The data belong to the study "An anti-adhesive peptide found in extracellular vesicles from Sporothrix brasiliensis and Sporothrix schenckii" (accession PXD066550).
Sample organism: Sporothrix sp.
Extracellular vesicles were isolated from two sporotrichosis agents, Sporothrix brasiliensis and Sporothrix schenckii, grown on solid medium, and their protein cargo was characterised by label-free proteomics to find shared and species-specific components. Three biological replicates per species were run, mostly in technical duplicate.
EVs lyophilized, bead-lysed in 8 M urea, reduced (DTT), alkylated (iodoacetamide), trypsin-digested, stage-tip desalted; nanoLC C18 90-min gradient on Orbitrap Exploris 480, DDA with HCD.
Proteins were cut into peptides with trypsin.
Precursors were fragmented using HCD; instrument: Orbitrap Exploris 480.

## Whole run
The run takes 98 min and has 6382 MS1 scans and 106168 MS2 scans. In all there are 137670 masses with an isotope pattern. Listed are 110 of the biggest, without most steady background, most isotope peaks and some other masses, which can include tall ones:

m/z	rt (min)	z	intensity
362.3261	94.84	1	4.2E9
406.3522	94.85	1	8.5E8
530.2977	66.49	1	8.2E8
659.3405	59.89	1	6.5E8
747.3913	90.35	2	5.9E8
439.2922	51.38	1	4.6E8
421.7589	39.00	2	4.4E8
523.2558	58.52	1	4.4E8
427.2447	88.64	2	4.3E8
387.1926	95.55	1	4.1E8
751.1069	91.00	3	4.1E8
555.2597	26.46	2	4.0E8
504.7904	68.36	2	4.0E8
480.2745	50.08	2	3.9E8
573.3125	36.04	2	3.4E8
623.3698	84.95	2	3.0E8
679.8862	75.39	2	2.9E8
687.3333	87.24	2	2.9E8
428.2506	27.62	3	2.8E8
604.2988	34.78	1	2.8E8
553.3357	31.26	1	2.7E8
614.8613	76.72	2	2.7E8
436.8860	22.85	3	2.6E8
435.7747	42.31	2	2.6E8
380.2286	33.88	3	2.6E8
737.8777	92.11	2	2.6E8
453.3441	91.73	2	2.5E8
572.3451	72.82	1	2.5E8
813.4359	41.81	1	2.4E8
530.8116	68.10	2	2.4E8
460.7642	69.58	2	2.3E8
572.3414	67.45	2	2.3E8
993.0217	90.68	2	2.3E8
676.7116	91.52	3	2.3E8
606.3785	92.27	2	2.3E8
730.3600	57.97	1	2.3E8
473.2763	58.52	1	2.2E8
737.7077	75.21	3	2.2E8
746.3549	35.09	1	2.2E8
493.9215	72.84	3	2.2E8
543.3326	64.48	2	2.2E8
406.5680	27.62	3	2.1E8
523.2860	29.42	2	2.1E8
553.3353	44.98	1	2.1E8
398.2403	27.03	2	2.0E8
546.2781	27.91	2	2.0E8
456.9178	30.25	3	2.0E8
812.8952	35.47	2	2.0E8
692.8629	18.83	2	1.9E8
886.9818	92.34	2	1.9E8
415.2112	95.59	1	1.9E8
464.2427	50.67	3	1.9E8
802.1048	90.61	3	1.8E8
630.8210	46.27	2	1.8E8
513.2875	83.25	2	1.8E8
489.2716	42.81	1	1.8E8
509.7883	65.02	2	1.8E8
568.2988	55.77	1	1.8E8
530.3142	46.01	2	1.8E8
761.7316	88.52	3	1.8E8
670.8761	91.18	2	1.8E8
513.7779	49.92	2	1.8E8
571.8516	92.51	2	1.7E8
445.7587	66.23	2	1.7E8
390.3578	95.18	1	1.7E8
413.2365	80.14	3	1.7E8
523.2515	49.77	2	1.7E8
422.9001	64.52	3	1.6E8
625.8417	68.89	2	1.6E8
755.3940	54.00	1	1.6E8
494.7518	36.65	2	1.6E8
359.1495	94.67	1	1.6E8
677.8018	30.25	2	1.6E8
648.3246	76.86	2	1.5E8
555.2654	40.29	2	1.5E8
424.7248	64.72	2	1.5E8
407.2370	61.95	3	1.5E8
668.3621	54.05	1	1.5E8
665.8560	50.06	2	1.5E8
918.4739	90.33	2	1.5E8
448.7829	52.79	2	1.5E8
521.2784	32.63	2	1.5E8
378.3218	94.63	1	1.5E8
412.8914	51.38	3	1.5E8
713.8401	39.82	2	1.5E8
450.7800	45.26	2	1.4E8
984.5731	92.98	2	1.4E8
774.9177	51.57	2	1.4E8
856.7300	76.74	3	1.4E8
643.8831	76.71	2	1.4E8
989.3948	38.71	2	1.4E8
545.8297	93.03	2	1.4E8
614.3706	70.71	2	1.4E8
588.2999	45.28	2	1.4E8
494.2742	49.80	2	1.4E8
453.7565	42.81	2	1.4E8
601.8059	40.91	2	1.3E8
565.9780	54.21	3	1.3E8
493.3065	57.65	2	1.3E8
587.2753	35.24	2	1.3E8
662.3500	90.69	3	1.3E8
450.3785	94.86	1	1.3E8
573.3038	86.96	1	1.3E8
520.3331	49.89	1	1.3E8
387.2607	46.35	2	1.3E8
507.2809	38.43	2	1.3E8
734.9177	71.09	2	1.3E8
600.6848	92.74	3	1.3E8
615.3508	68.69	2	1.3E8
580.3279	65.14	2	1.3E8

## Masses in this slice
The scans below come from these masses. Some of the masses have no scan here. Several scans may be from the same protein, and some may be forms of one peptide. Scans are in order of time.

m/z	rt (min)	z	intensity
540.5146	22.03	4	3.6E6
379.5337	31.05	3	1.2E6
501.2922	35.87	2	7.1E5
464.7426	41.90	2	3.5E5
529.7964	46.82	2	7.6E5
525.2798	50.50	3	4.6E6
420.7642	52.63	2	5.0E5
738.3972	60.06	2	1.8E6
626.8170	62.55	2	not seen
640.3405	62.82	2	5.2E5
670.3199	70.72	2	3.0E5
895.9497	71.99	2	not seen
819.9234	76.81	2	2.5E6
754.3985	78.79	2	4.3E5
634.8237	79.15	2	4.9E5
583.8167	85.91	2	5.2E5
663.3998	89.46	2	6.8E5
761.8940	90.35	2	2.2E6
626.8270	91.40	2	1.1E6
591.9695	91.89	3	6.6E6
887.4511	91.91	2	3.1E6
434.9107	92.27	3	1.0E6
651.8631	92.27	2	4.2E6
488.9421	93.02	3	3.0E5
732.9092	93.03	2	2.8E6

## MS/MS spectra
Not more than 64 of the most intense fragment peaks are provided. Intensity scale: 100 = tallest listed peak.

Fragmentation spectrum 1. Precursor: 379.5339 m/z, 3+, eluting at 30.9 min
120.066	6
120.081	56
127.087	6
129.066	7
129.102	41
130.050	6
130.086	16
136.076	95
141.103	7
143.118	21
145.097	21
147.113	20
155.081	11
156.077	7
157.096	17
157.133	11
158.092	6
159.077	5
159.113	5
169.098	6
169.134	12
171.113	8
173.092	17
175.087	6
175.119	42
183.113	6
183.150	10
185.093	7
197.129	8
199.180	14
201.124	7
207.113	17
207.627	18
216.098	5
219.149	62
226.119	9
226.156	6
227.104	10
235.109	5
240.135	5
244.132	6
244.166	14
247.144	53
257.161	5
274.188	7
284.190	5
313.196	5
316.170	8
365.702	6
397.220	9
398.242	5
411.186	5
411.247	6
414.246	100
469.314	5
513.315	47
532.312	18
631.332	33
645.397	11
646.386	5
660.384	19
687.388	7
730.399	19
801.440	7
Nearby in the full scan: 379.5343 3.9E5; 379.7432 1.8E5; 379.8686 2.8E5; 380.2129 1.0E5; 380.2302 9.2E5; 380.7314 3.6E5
Annotation:
175.12: y1 +R
274.19: y2 +V
411.25: y3 +H
631.33: y5 +GY
316.17: y5^2+
730.40: y6 +V
365.70: y6^2+
801.44: y7 +A
235.11: b2 +YA
158.09: y1-NH3
257.16: y2-NH3
207.11: a2
226.12: int(ATA-H2O)
244.13: int(ATA)
136.08: immonium Y
Top hit: YATAVGYHVR - 0.99

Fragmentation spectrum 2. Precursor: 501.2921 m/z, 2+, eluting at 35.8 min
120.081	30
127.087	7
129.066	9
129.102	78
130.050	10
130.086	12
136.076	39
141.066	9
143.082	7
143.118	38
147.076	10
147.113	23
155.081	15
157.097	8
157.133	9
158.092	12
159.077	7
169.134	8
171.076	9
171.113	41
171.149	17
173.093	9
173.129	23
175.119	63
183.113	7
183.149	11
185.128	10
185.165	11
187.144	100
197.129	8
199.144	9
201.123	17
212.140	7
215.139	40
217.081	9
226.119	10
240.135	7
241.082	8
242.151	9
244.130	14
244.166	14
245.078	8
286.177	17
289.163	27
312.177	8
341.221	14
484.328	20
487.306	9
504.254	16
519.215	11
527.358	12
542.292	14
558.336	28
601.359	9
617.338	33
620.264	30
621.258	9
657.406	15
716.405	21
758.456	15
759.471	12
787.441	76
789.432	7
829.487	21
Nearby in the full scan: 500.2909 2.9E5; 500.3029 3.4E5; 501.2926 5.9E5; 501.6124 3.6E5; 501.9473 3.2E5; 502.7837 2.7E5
Annotation:
175.12: y1 +R
504.25: y5
617.34: y6 +I
716.41: y7 +V
787.44: y8 +A
215.14: b2 +TI
286.18: b3 +A
158.09: y1-NH3
197.13: b2-H2O
187.14: a2
Top hit: TIAVINASGR - 0.99

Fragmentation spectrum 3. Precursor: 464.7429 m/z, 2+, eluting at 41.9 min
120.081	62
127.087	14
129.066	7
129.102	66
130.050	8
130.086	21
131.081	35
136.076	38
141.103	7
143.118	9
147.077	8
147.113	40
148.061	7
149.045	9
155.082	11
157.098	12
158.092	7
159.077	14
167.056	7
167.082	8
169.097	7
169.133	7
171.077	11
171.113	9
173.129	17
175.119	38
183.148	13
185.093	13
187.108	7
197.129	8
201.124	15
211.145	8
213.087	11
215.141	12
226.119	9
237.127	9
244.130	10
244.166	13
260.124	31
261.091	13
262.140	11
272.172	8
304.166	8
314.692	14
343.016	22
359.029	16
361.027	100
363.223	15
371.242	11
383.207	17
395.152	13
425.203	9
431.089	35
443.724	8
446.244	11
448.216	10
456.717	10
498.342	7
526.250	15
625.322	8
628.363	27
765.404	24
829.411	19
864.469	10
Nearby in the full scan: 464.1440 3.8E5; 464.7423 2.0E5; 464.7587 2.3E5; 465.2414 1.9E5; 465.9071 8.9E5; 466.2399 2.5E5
Annotation:
147.11: y1 +K
262.14: y2 +D
425.20: y3 +Y
526.25: y4 +T
625.32: y5 +V
829.41: y7 +GF
157.10: b2 +VG
304.17: b3 +F
130.09: y1-NH3
244.13: y2-H2O
129.10: a2
120.08: immonium F
136.08: immonium Y
Top hit: VGFVTYDK - 0.99

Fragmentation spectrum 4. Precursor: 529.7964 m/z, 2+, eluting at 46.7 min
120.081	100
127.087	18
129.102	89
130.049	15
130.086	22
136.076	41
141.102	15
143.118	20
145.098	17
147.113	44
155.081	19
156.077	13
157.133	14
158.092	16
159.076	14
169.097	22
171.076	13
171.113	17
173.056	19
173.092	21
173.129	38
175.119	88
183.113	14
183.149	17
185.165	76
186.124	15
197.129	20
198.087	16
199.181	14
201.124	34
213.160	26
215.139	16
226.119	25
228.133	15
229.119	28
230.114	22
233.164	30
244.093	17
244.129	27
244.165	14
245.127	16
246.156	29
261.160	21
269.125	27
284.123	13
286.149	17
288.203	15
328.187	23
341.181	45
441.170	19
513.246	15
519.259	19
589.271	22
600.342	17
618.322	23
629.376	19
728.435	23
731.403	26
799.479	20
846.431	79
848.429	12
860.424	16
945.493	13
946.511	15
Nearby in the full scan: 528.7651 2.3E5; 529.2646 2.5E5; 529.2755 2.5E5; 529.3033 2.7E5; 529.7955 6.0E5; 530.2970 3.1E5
Annotation:
175.12: y1 +R
519.26: y4 +NET
618.32: y5 +V
731.40: y6 +L
846.43: y7 +D
945.49: y8 +V
213.16: b2 +LV
328.19: b3 +D
158.09: y1-NH3
185.17: a2
Top hit: LVDLVNETR - 0.99

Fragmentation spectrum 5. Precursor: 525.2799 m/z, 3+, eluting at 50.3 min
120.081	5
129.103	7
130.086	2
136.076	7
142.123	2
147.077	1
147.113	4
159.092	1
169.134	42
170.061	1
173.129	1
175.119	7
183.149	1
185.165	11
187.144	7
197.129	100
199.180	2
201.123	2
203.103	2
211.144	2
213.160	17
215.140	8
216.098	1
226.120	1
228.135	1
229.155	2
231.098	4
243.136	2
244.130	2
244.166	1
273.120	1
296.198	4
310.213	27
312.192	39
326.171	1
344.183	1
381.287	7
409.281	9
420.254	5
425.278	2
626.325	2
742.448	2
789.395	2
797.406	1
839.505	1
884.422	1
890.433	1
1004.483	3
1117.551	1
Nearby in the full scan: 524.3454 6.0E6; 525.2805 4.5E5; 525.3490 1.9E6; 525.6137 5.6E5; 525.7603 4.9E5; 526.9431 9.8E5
Annotation:
147.11: y1 +K
626.33: y5
789.40: y6 +Y
890.43: y7 +T
1004.48: y8 +N
1117.55: y9 +I
215.14: b2 +LT
344.18: b3 +E
129.10: y1-H2O
130.09: y1-NH3
229.16: y2-NH3
197.13: b2-H2O
326.17: b3-H2O
187.14: a2
136.08: immonium Y
Top hit: LTEIINTYHENVK - 0.99

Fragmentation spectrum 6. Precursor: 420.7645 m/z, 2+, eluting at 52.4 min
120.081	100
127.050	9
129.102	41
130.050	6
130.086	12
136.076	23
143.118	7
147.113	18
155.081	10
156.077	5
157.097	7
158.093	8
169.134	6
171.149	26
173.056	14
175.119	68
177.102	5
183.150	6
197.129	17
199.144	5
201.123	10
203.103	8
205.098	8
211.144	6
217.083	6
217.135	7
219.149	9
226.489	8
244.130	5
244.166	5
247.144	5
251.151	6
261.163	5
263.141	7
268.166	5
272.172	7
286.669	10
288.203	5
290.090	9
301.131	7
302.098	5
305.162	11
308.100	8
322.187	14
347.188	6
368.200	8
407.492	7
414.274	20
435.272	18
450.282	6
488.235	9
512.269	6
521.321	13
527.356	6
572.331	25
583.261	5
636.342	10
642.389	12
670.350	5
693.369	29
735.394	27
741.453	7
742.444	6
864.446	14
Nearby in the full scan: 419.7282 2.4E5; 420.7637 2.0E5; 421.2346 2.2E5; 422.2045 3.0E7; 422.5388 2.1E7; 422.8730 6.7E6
Annotation:
147.11: y1 +K
414.27: y4 +PGI
527.36: y5 +L
642.39: y6 +D
741.45: y7 +V
199.14: b2 +VV
129.10: y1-H2O
130.09: y1-NH3
171.15: a2
Top hit: VVDLPGIK - 0.90

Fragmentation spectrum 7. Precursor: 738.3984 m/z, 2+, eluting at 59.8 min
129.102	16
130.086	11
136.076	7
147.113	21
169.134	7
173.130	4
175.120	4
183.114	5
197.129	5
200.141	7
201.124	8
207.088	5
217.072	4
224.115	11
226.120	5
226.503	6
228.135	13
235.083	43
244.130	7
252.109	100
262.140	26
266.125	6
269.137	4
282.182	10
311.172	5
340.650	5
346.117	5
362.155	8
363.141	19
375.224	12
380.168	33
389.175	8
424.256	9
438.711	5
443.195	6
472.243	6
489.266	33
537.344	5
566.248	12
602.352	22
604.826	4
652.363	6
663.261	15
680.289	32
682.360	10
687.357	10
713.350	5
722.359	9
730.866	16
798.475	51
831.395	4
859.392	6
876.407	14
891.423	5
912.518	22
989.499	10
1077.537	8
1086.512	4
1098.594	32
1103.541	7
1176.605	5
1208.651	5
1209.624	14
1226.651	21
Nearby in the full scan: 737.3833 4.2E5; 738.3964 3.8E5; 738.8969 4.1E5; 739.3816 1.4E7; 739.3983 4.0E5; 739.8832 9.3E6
Annotation:
147.11: y1 +K
1077.54: y11
1176.61: y12 +V
201.12: b2 +VT
129.10: y1-H2O
130.09: y1-NH3
200.14: y2-H2O
183.11: b2-H2O
282.18: b3-H2O
173.13: a2
Top hit: VTVVGSGNWGSTIAK - 0.90

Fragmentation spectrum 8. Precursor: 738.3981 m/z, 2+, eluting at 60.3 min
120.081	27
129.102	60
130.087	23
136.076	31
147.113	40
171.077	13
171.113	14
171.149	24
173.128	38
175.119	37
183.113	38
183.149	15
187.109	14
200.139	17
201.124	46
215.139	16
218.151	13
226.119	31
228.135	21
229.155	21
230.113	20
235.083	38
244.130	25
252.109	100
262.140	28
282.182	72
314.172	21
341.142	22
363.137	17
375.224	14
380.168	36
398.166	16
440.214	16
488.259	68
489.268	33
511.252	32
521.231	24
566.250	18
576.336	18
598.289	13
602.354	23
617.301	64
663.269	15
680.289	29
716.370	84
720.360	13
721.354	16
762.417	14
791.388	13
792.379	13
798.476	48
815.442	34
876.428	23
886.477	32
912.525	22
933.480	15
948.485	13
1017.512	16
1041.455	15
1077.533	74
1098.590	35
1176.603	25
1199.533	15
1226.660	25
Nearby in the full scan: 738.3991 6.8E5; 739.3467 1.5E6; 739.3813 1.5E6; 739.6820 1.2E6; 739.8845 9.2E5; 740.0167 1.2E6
Same precursor as scan 7. Shared peaks include scan 7's b2, y1, y11 and y12.
Annotation:
147.11: y1 +K
218.15: y2 +A
576.34: y6
762.42: y7 +W
933.48: y9 +GN
1077.53: y11 +GS
1176.60: y12 +V
201.12: b2 +VT
129.10: y1-H2O
130.09: y1-NH3
200.14: y2-H2O
183.11: b2-H2O
282.18: b3-H2O
173.13: a2
226.12: int(VGS-H2O)
244.13: int(VGS)
Top hit: VTVVGSGNWGSTIAK - 0.99

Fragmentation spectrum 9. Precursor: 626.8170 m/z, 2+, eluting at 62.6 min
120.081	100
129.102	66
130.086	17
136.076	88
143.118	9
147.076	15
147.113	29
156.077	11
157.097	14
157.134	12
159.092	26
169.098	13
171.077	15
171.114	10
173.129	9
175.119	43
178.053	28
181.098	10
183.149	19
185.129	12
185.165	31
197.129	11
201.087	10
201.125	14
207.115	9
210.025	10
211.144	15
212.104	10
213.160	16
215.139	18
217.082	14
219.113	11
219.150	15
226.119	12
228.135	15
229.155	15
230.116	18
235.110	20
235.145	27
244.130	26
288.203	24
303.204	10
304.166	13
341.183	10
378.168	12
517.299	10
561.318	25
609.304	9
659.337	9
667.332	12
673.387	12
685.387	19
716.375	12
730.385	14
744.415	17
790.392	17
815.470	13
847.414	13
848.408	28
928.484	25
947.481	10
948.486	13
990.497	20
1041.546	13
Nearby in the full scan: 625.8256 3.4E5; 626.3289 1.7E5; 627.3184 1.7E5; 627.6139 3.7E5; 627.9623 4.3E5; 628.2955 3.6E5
Annotation:
147.11: y1 +K
303.20: y3 +GV
517.30: y5 +VD
673.39: y7 +GV
744.42: y8 +A
990.50: y10 +DM
378.17: b3 +VYD
129.10: y1-H2O
130.09: y1-NH3
229.16: y2-NH3
235.15: a2
228.14: int(AGV)
136.08: immonium Y
Top hit: VYDMAGVVDGVK - 0.99

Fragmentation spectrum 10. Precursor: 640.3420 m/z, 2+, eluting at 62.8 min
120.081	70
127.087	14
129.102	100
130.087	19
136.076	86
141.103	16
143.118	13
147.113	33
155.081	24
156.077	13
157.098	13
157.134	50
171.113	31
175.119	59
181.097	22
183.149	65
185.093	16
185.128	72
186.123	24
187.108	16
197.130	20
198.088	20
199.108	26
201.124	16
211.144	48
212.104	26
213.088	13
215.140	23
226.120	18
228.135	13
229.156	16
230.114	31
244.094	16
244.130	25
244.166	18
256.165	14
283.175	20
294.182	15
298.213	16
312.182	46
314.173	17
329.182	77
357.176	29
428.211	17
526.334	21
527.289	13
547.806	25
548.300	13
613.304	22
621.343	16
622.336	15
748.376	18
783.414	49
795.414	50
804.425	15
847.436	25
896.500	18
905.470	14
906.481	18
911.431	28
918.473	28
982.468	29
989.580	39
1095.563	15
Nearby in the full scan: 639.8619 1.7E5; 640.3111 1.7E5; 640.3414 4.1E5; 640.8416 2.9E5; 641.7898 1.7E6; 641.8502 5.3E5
Annotation:
175.12: y1 +R
911.43: y7
982.47: y8 +A
185.13: b2 +IA
298.21: b3 +L
847.44: y7-CH4SO
918.47: y8-CH4SO
157.13: a2
256.17: int(ALA)
136.08: immonium Y
Top hit: IALAYEM[Oxidation]LSPR - 0.99

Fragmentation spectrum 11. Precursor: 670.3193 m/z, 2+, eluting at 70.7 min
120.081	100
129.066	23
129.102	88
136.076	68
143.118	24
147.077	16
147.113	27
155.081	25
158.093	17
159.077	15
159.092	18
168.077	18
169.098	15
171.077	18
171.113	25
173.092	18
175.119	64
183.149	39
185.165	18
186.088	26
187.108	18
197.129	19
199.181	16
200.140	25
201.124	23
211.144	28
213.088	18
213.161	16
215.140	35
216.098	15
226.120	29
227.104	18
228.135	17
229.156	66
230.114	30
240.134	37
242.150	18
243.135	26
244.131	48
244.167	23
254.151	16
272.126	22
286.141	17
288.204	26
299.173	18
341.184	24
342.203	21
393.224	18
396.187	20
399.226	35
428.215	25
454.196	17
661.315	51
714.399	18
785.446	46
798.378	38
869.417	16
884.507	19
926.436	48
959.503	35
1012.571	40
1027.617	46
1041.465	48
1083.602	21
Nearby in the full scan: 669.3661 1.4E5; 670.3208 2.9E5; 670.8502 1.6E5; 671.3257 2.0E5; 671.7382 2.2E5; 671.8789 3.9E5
Annotation:
175.12: y1 +R
393.22: y3 +FA
798.38: y6 +EFE
869.42: y7 +A
926.44: y8 +G
1041.47: y9 +D
186.09: b2 +QG
299.17: b3 +L
168.08: b2-H2O
396.19: b4-H2O
454.20: b5-NH3
158.09: a2
661.32: parent-H2O^2+
286.14: int(GLD)
120.08: immonium F
Top hit: QGLDGAEFEFAR - 0.99

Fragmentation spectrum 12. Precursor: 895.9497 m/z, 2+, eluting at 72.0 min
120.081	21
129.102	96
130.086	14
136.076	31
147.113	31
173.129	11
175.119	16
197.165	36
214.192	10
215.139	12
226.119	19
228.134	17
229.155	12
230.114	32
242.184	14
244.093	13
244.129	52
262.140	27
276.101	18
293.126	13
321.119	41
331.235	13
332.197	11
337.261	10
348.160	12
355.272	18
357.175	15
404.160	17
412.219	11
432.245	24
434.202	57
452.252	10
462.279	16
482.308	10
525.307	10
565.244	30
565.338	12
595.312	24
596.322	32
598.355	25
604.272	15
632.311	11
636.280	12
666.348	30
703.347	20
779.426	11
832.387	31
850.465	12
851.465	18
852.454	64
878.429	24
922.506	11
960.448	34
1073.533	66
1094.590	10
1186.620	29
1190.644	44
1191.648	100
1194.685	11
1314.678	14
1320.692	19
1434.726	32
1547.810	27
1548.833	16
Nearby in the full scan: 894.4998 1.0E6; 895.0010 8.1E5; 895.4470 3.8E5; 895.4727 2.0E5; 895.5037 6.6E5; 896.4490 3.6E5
Annotation:
175.12: y1 +R
632.31: y6
703.35: y7 +A
832.39: y8 +E
960.45: y9 +Q
1073.53: y10 +L
1186.62: y11 +I
1314.68: y12 +Q
348.16: b3 +SIM[Oxidation]
604.27: b5 +QQ
412.22: b4-CH4SO
1094.59: b10-CH4SO
173.13: a2
Top hit: SIM[Oxidation]QQILQEANSANAR selected as M+1 - 0.99

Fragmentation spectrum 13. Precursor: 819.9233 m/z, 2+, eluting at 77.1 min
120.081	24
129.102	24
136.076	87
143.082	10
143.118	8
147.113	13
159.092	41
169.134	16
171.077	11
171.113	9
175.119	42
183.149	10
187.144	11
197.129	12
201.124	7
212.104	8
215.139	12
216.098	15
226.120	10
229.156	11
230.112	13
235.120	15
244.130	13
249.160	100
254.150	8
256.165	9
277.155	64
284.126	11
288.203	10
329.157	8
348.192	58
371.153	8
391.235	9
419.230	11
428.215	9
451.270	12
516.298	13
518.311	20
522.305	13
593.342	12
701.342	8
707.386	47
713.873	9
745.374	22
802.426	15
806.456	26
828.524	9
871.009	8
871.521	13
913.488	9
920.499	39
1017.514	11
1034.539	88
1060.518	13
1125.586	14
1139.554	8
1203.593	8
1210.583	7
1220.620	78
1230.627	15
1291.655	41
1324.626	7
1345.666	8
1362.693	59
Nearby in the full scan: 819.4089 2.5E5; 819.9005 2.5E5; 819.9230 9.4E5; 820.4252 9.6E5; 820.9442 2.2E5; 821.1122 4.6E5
Annotation:
288.20: y2 +VR[Methyl]
451.27: y3 +Y
522.31: y4 +A
593.34: y5 +A
707.39: y6 +N
806.46: y7 +V
920.50: y8 +N
1034.54: y9 +N
1220.62: y10 +W
1291.66: y11 +A
1362.69: y12 +A
277.16: b2 +YI
348.19: b3 +A
419.23: b4 +A
1017.51: y9-NH3
1203.59: y10-NH3
1345.67: y12-NH3
701.34: b6-H2O
249.16: a2
391.24: a4
143.08: int(AA)
256.17: int(IAA)
136.08: immonium Y
159.09: immonium W
Top hit: YIAAWNNVNAAYVR[Methyl] - 0.25

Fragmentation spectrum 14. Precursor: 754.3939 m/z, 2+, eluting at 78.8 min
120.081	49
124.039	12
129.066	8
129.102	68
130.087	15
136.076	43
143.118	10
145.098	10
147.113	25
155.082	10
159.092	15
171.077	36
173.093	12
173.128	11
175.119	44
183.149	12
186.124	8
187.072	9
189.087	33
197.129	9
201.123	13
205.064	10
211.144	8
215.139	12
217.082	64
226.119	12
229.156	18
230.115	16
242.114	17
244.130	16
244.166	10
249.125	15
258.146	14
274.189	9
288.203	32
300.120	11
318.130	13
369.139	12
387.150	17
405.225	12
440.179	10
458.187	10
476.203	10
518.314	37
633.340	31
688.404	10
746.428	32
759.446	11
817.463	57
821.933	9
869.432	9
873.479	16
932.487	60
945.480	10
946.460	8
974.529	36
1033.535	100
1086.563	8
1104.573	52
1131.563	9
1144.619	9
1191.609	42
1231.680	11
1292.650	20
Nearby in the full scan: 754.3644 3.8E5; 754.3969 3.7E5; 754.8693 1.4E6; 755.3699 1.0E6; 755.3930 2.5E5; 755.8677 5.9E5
Annotation:
175.12: y1 +R
288.20: y2 +L
688.40: y6
759.45: y7 +A
873.48: y8 +N
974.53: y9 +T
1144.62: y11 +GI
1231.68: y12 +S
249.13: a2
120.08: immonium F
Top hit: EFSGITNATIADLR - 0.99

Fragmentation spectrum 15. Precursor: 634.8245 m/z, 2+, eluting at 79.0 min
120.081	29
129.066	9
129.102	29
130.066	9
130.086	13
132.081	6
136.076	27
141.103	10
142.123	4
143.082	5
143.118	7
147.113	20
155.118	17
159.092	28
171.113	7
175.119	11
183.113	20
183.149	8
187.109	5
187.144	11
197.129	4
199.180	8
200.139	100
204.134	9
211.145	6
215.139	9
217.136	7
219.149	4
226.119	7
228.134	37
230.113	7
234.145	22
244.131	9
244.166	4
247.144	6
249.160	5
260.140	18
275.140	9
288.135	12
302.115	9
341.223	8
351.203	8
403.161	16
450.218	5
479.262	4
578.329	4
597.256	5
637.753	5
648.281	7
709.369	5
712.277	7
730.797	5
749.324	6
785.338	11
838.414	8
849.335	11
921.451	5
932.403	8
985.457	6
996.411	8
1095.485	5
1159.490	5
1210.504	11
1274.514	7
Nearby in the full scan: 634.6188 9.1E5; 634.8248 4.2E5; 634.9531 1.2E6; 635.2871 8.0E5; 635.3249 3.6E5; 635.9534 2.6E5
Annotation:
147.11: y1 +K
204.13: y2 +G
351.20: y3 +F
479.26: y4 +Q
578.33: y5 +V
709.37: y6 +M
838.41: y7 +E
985.46: y8 +M[Oxidation]
171.11: b2 +LG
129.10: y1-H2O
130.09: y1-NH3
187.11: y2-NH3
921.45: y8-CH4SO
143.12: a2
120.08: immonium F
Top hit: LGLM[Oxidation]EMVQFGK - 0.99

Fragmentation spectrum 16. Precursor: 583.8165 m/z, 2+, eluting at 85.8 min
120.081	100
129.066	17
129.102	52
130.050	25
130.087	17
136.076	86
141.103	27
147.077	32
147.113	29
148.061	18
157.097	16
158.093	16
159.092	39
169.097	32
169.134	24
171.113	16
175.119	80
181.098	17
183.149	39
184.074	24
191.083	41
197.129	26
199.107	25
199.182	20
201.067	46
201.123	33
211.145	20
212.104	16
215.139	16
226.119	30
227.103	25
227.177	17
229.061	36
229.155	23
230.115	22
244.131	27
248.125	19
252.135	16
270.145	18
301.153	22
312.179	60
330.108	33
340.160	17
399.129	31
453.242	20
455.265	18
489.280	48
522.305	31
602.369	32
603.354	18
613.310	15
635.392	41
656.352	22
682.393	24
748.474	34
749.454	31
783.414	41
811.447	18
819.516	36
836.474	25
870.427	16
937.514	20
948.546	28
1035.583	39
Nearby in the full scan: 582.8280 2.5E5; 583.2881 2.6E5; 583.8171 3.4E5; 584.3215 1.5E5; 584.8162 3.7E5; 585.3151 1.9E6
Annotation:
175.12: y1 +R
522.31: y4 +FLS
635.39: y5 +L
748.47: y6 +L
819.52: y7 +A
948.55: y8 +E
1035.58: y9 +S
158.09: y1-NH3
201.07: b2-H2O
330.11: b3-H2O
191.08: a2
120.08: immonium F
Top hit: MSEALLFLSR - 0.99

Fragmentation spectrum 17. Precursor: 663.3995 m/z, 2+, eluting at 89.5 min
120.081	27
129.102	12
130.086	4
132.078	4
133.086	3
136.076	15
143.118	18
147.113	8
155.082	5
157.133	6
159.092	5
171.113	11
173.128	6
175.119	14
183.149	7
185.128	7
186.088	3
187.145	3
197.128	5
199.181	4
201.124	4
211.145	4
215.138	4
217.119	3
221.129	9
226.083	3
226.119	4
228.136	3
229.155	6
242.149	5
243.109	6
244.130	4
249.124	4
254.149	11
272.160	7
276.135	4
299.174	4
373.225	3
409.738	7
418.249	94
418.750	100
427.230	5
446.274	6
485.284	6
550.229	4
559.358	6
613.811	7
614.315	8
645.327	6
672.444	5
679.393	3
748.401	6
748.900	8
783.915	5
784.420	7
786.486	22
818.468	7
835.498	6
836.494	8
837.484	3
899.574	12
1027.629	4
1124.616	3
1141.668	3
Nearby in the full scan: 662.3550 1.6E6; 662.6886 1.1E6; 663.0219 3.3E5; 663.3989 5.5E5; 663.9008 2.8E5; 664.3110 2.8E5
Annotation:
175.12: y1 +R
446.27: y4 +SAL
559.36: y5 +L
672.44: y6 +L
786.49: y7 +N
899.57: y8 +I
1027.63: y9 +Q
1141.67: y10 +N
185.13: b2 +LA
299.17: b3 +N
427.23: b4 +Q
157.13: a2
Top hit: LANQINLLSALR - 0.99

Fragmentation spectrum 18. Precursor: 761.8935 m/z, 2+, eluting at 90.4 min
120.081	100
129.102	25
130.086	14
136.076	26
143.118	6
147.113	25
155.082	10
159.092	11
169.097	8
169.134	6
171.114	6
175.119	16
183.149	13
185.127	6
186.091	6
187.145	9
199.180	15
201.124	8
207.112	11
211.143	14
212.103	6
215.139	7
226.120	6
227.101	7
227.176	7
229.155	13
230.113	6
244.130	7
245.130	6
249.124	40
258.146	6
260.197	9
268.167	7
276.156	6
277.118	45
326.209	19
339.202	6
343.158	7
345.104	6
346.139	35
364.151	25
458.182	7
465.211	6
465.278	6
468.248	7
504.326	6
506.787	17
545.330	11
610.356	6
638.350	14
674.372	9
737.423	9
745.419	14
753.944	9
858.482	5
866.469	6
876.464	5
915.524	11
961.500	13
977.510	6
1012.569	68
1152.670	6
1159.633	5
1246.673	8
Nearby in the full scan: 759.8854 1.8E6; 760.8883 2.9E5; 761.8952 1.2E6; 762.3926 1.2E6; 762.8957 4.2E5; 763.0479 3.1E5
Annotation:
147.11: y1 +K
545.33: y5
674.37: y6 +E
915.52: y9 +GLA
1012.57: y10 +P
506.79: y10^2+
1159.63: y11 +F
1246.67: y12 +S
277.12: b2 +FE
364.15: b3 +S
129.10: y1-H2O
130.09: y1-NH3
244.13: y2-H2O
346.14: b3-H2O
249.12: a2
143.12: int(GL-CO)
155.08: int(PG)
171.11: int(GL)
185.13: int(LA)
199.18: int(LL-CO)
227.18: int(LL)
245.13: int(FP)
268.17: int(PGL)
339.20: int(PGLA)
468.25: int(PGLAE)
120.08: immonium F
Top hit: FESFPGLAEGLLDK - 0.99

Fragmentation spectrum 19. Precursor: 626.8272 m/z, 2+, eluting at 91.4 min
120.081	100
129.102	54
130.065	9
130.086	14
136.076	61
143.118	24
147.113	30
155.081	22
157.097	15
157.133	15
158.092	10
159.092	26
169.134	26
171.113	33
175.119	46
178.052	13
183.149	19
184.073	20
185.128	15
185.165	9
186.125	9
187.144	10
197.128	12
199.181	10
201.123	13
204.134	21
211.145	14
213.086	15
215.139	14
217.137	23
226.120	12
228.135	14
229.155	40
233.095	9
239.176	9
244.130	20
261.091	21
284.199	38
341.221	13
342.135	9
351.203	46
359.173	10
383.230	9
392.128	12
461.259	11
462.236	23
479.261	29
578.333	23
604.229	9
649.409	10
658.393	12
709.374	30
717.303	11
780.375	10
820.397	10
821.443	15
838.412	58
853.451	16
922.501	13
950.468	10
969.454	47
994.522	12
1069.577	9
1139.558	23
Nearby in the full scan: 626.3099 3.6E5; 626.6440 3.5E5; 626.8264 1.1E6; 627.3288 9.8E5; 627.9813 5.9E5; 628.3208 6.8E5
Relative to scan 15, the neutral mass is about 15.99 Da lighter. The peaks in common include that scan's b2, y1, y2, y3, y4, y5, y6 and y7. Moved by the same mass: scan 15's y8 to 969.45.
Annotation:
147.11: y1 +K
204.13: y2 +G
351.20: y3 +F
479.26: y4 +Q
578.33: y5 +V
709.37: y6 +M
838.41: y7 +E
969.45: y8 +M
1139.56: y10 +GL
171.11: b2 +LG
284.20: b3 +L
129.10: y1-H2O
130.09: y1-NH3
186.13: y2-H2O
462.24: y4-NH3
820.40: y7-H2O
143.12: a2
228.14: int(VQ)
233.10: int(ME-CO)
261.09: int(ME)
359.17: int(MVQ)
392.13: int(MEM)
120.08: immonium F
Top hit: LGLMEMVQFGK - 0.99

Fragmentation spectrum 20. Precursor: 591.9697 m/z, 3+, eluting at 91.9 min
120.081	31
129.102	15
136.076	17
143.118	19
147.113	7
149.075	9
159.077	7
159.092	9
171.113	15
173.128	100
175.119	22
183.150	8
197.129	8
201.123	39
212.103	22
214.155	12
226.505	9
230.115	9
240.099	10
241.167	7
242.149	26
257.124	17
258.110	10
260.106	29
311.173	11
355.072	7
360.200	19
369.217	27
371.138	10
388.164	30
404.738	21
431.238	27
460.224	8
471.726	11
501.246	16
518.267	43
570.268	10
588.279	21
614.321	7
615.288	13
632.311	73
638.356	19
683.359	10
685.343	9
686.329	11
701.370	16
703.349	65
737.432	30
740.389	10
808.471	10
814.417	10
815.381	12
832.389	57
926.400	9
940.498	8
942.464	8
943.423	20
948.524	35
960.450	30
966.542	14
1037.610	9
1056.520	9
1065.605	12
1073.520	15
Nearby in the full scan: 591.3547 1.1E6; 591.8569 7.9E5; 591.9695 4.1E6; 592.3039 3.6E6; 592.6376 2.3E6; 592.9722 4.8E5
Annotation:
175.12: y1 +R
360.20: y3 +NA
431.24: y4 +A
518.27: y5 +S
632.31: y6 +N
703.35: y7 +A
832.39: y8 +E
960.45: y9 +Q
1073.52: y10 +L
201.12: b2 +SI
460.22: b4 +MQ
588.28: b5 +Q
701.37: b6 +I
501.25: y5-NH3
615.29: y6-NH3
685.34: y7-H2O
686.33: y7-NH3
943.42: y9-NH3
471.73: y9-H2O^2+
1056.52: y10-NH3
570.27: b5-H2O
683.36: b6-H2O
173.13: a2
159.08: int(SA)
214.16: int(QI-CO)
230.12: int(QE-CO)
240.10: int(QE-H2O)
242.15: int(QI)
257.12: int(QQ)
258.11: int(QE)
260.11: int(MQ)
388.16: int(MQQ)
Top hit: SIMQQILQEANSANAR - 0.99

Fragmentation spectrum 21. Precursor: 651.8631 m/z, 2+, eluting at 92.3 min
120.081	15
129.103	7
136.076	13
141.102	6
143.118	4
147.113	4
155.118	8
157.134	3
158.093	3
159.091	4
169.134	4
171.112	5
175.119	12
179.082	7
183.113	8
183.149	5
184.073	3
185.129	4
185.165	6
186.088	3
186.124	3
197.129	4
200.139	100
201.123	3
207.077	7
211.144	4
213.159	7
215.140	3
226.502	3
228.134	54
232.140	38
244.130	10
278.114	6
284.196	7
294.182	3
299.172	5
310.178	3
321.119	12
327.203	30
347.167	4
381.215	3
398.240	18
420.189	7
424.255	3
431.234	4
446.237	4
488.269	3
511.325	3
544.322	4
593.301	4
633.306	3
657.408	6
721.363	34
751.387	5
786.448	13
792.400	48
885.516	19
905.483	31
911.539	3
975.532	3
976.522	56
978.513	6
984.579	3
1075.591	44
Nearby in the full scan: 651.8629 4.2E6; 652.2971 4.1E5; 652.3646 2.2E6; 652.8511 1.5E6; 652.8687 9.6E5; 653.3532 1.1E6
Annotation:
175.12: y1 +R
232.14: y2 +G
347.17: y3 +D
446.24: y4 +V
593.30: y5 +F
721.36: y7 +AG
792.40: y8 +A
905.48: y9 +L
976.52: y10 +A
1075.59: y11 +V
228.13: b2 +NI
327.20: b3 +V
398.24: b4 +A
511.33: b5 +L
158.09: y1-NH3
310.18: b3-NH3
381.22: b4-NH3
200.14: a2
143.12: int(VA-CO)
157.13: int(AL-CO)
171.11: int(VA)
185.13: int(AL)
185.17: int(IV-CO)
213.16: int(IV)
284.20: int(IVA)
120.08: immonium F
Top hit: NIVALAAGFVDGR - 0.99

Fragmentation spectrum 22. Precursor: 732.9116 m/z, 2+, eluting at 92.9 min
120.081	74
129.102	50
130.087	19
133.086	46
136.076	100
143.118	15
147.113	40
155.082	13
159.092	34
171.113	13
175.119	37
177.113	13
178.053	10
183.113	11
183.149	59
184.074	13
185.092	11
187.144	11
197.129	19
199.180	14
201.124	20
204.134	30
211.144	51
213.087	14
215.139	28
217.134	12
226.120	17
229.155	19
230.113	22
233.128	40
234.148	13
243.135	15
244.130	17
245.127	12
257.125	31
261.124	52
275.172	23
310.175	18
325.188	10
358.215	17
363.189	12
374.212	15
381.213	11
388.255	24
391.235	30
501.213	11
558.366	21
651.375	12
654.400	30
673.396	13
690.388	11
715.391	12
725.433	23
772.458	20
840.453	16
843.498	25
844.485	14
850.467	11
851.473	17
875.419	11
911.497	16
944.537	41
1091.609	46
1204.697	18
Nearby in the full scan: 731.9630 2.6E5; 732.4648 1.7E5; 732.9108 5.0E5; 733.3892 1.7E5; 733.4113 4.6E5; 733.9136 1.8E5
Annotation:
147.11: y1 +K
204.13: y2 +G
275.17: y3 +A
388.26: y4 +L
558.37: y6 +GI
673.40: y7 +D
772.46: y8 +V
843.50: y9 +A
944.54: y10 +T
1091.61: y11 +F
1204.70: y12 +L
651.38: y13^2+ +P
261.12: b2 +YP
374.21: b3 +L
129.10: y1-H2O
130.09: y1-NH3
233.13: a2
143.12: int(AV-CO)
171.11: int(AV)
183.15: int(PL-CO)
211.14: int(PL)
358.22: int(PLF)
120.08: immonium F
136.08: immonium Y
Top hit: YPLFTAVDGILAGK - 0.99

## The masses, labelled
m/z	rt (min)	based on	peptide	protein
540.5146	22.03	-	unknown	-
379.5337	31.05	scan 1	YATAVGYHVR	NmrA-like domain-containing protein (A0ABP0CUD5)
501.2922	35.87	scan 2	TIAVINASGR	NmrA-like domain-containing protein (A0ABP0CUD5)
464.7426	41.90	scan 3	VGFVTYDK	SFB3
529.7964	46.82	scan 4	LVDLVNETR	GDB1
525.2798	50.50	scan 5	LTEIINTYHENVK	GPD1
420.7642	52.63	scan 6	VVDLPGIK	GDB1
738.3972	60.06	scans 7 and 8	VTVVGSGNWGSTIAK	GPD1
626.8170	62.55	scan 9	VYDMAGVVDGVK	TOP2
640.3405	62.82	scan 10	IALAYEM[Oxidation]LSPR	NmrA-like domain-containing protein (A0ABP0CUD5)
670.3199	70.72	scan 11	QGLDGAEFEFAR	SFB3
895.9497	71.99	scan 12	SIM[Oxidation]QQILQEANSANAR selected as M+1	TIM13
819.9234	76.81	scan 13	YIAAWNNVNAAYVR[Methyl] (only a guess)	TIM13, if the peptide is right
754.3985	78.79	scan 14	EFSGITNATIADLR	GYP2
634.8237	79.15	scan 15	LGLM[Oxidation]EMVQFGK	GPD1
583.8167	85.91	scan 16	MSEALLFLSR	GYP2
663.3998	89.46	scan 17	LANQINLLSALR	TAM41
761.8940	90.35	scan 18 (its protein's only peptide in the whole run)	FESFPGLAEGLLDK	Chromatin remodeling complex subunit (A0ABP0DCW9) (rests on one peptide)
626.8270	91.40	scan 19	LGLMEMVQFGK	GPD1
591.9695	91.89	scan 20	SIMQQILQEANSANAR	TIM13
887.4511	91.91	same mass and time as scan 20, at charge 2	SIMQQILQEANSANAR	TIM13
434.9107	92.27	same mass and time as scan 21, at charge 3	NIVALAAGFVDGR	GPD1
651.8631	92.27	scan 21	NIVALAAGFVDGR	GPD1
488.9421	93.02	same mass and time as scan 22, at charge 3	YPLFTAVDGILAGK	GPD1
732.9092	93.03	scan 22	YPLFTAVDGILAGK	GPD1

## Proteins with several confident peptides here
- Scans 1, 2 and 10: 3 peptides of NmrA-like domain-containing protein (SEUCBS140593_009350, A0ABP0CUD5, Sporothrix eucalyptigena). These scans cover residues 91-100, 108-117 and 333-343 of its 516 residues.
- Scans 3 and 11: 2 peptides of COPII coat Sec23p-Sfb3p heterodimer component (SFB3, A0ABP0B3N9, Sporothrix eucalyptigena). These scans cover residues 450-457 and 971-982 of its 1038 residues.
- Scans 4 and 6: 2 peptides of Glycogen debranching enzyme (GDB1, A0ABP0CKG3, Sporothrix eucalyptigena). These scans cover residues 728-736 and 862-869 of its 1576 residues.
- Scans 5, 7, 8, 15, 19, 21 and 22: 5 peptides of Glycerol-3-phosphate dehydrogenase [NAD(+)] (GPD1, A0ABP0CN38, Sporothrix eucalyptigena). These scans cover residues 12-26, 73-85, 286-298, 311-321 and 401-414 of its 434 residues.
- Scans 14 and 16: 2 peptides of GTPase activating protein (GAP) (GYP2, A0ABP0D081, Sporothrix eucalyptigena). These scans cover residues 562-575 and 831-840 of its 1233 residues.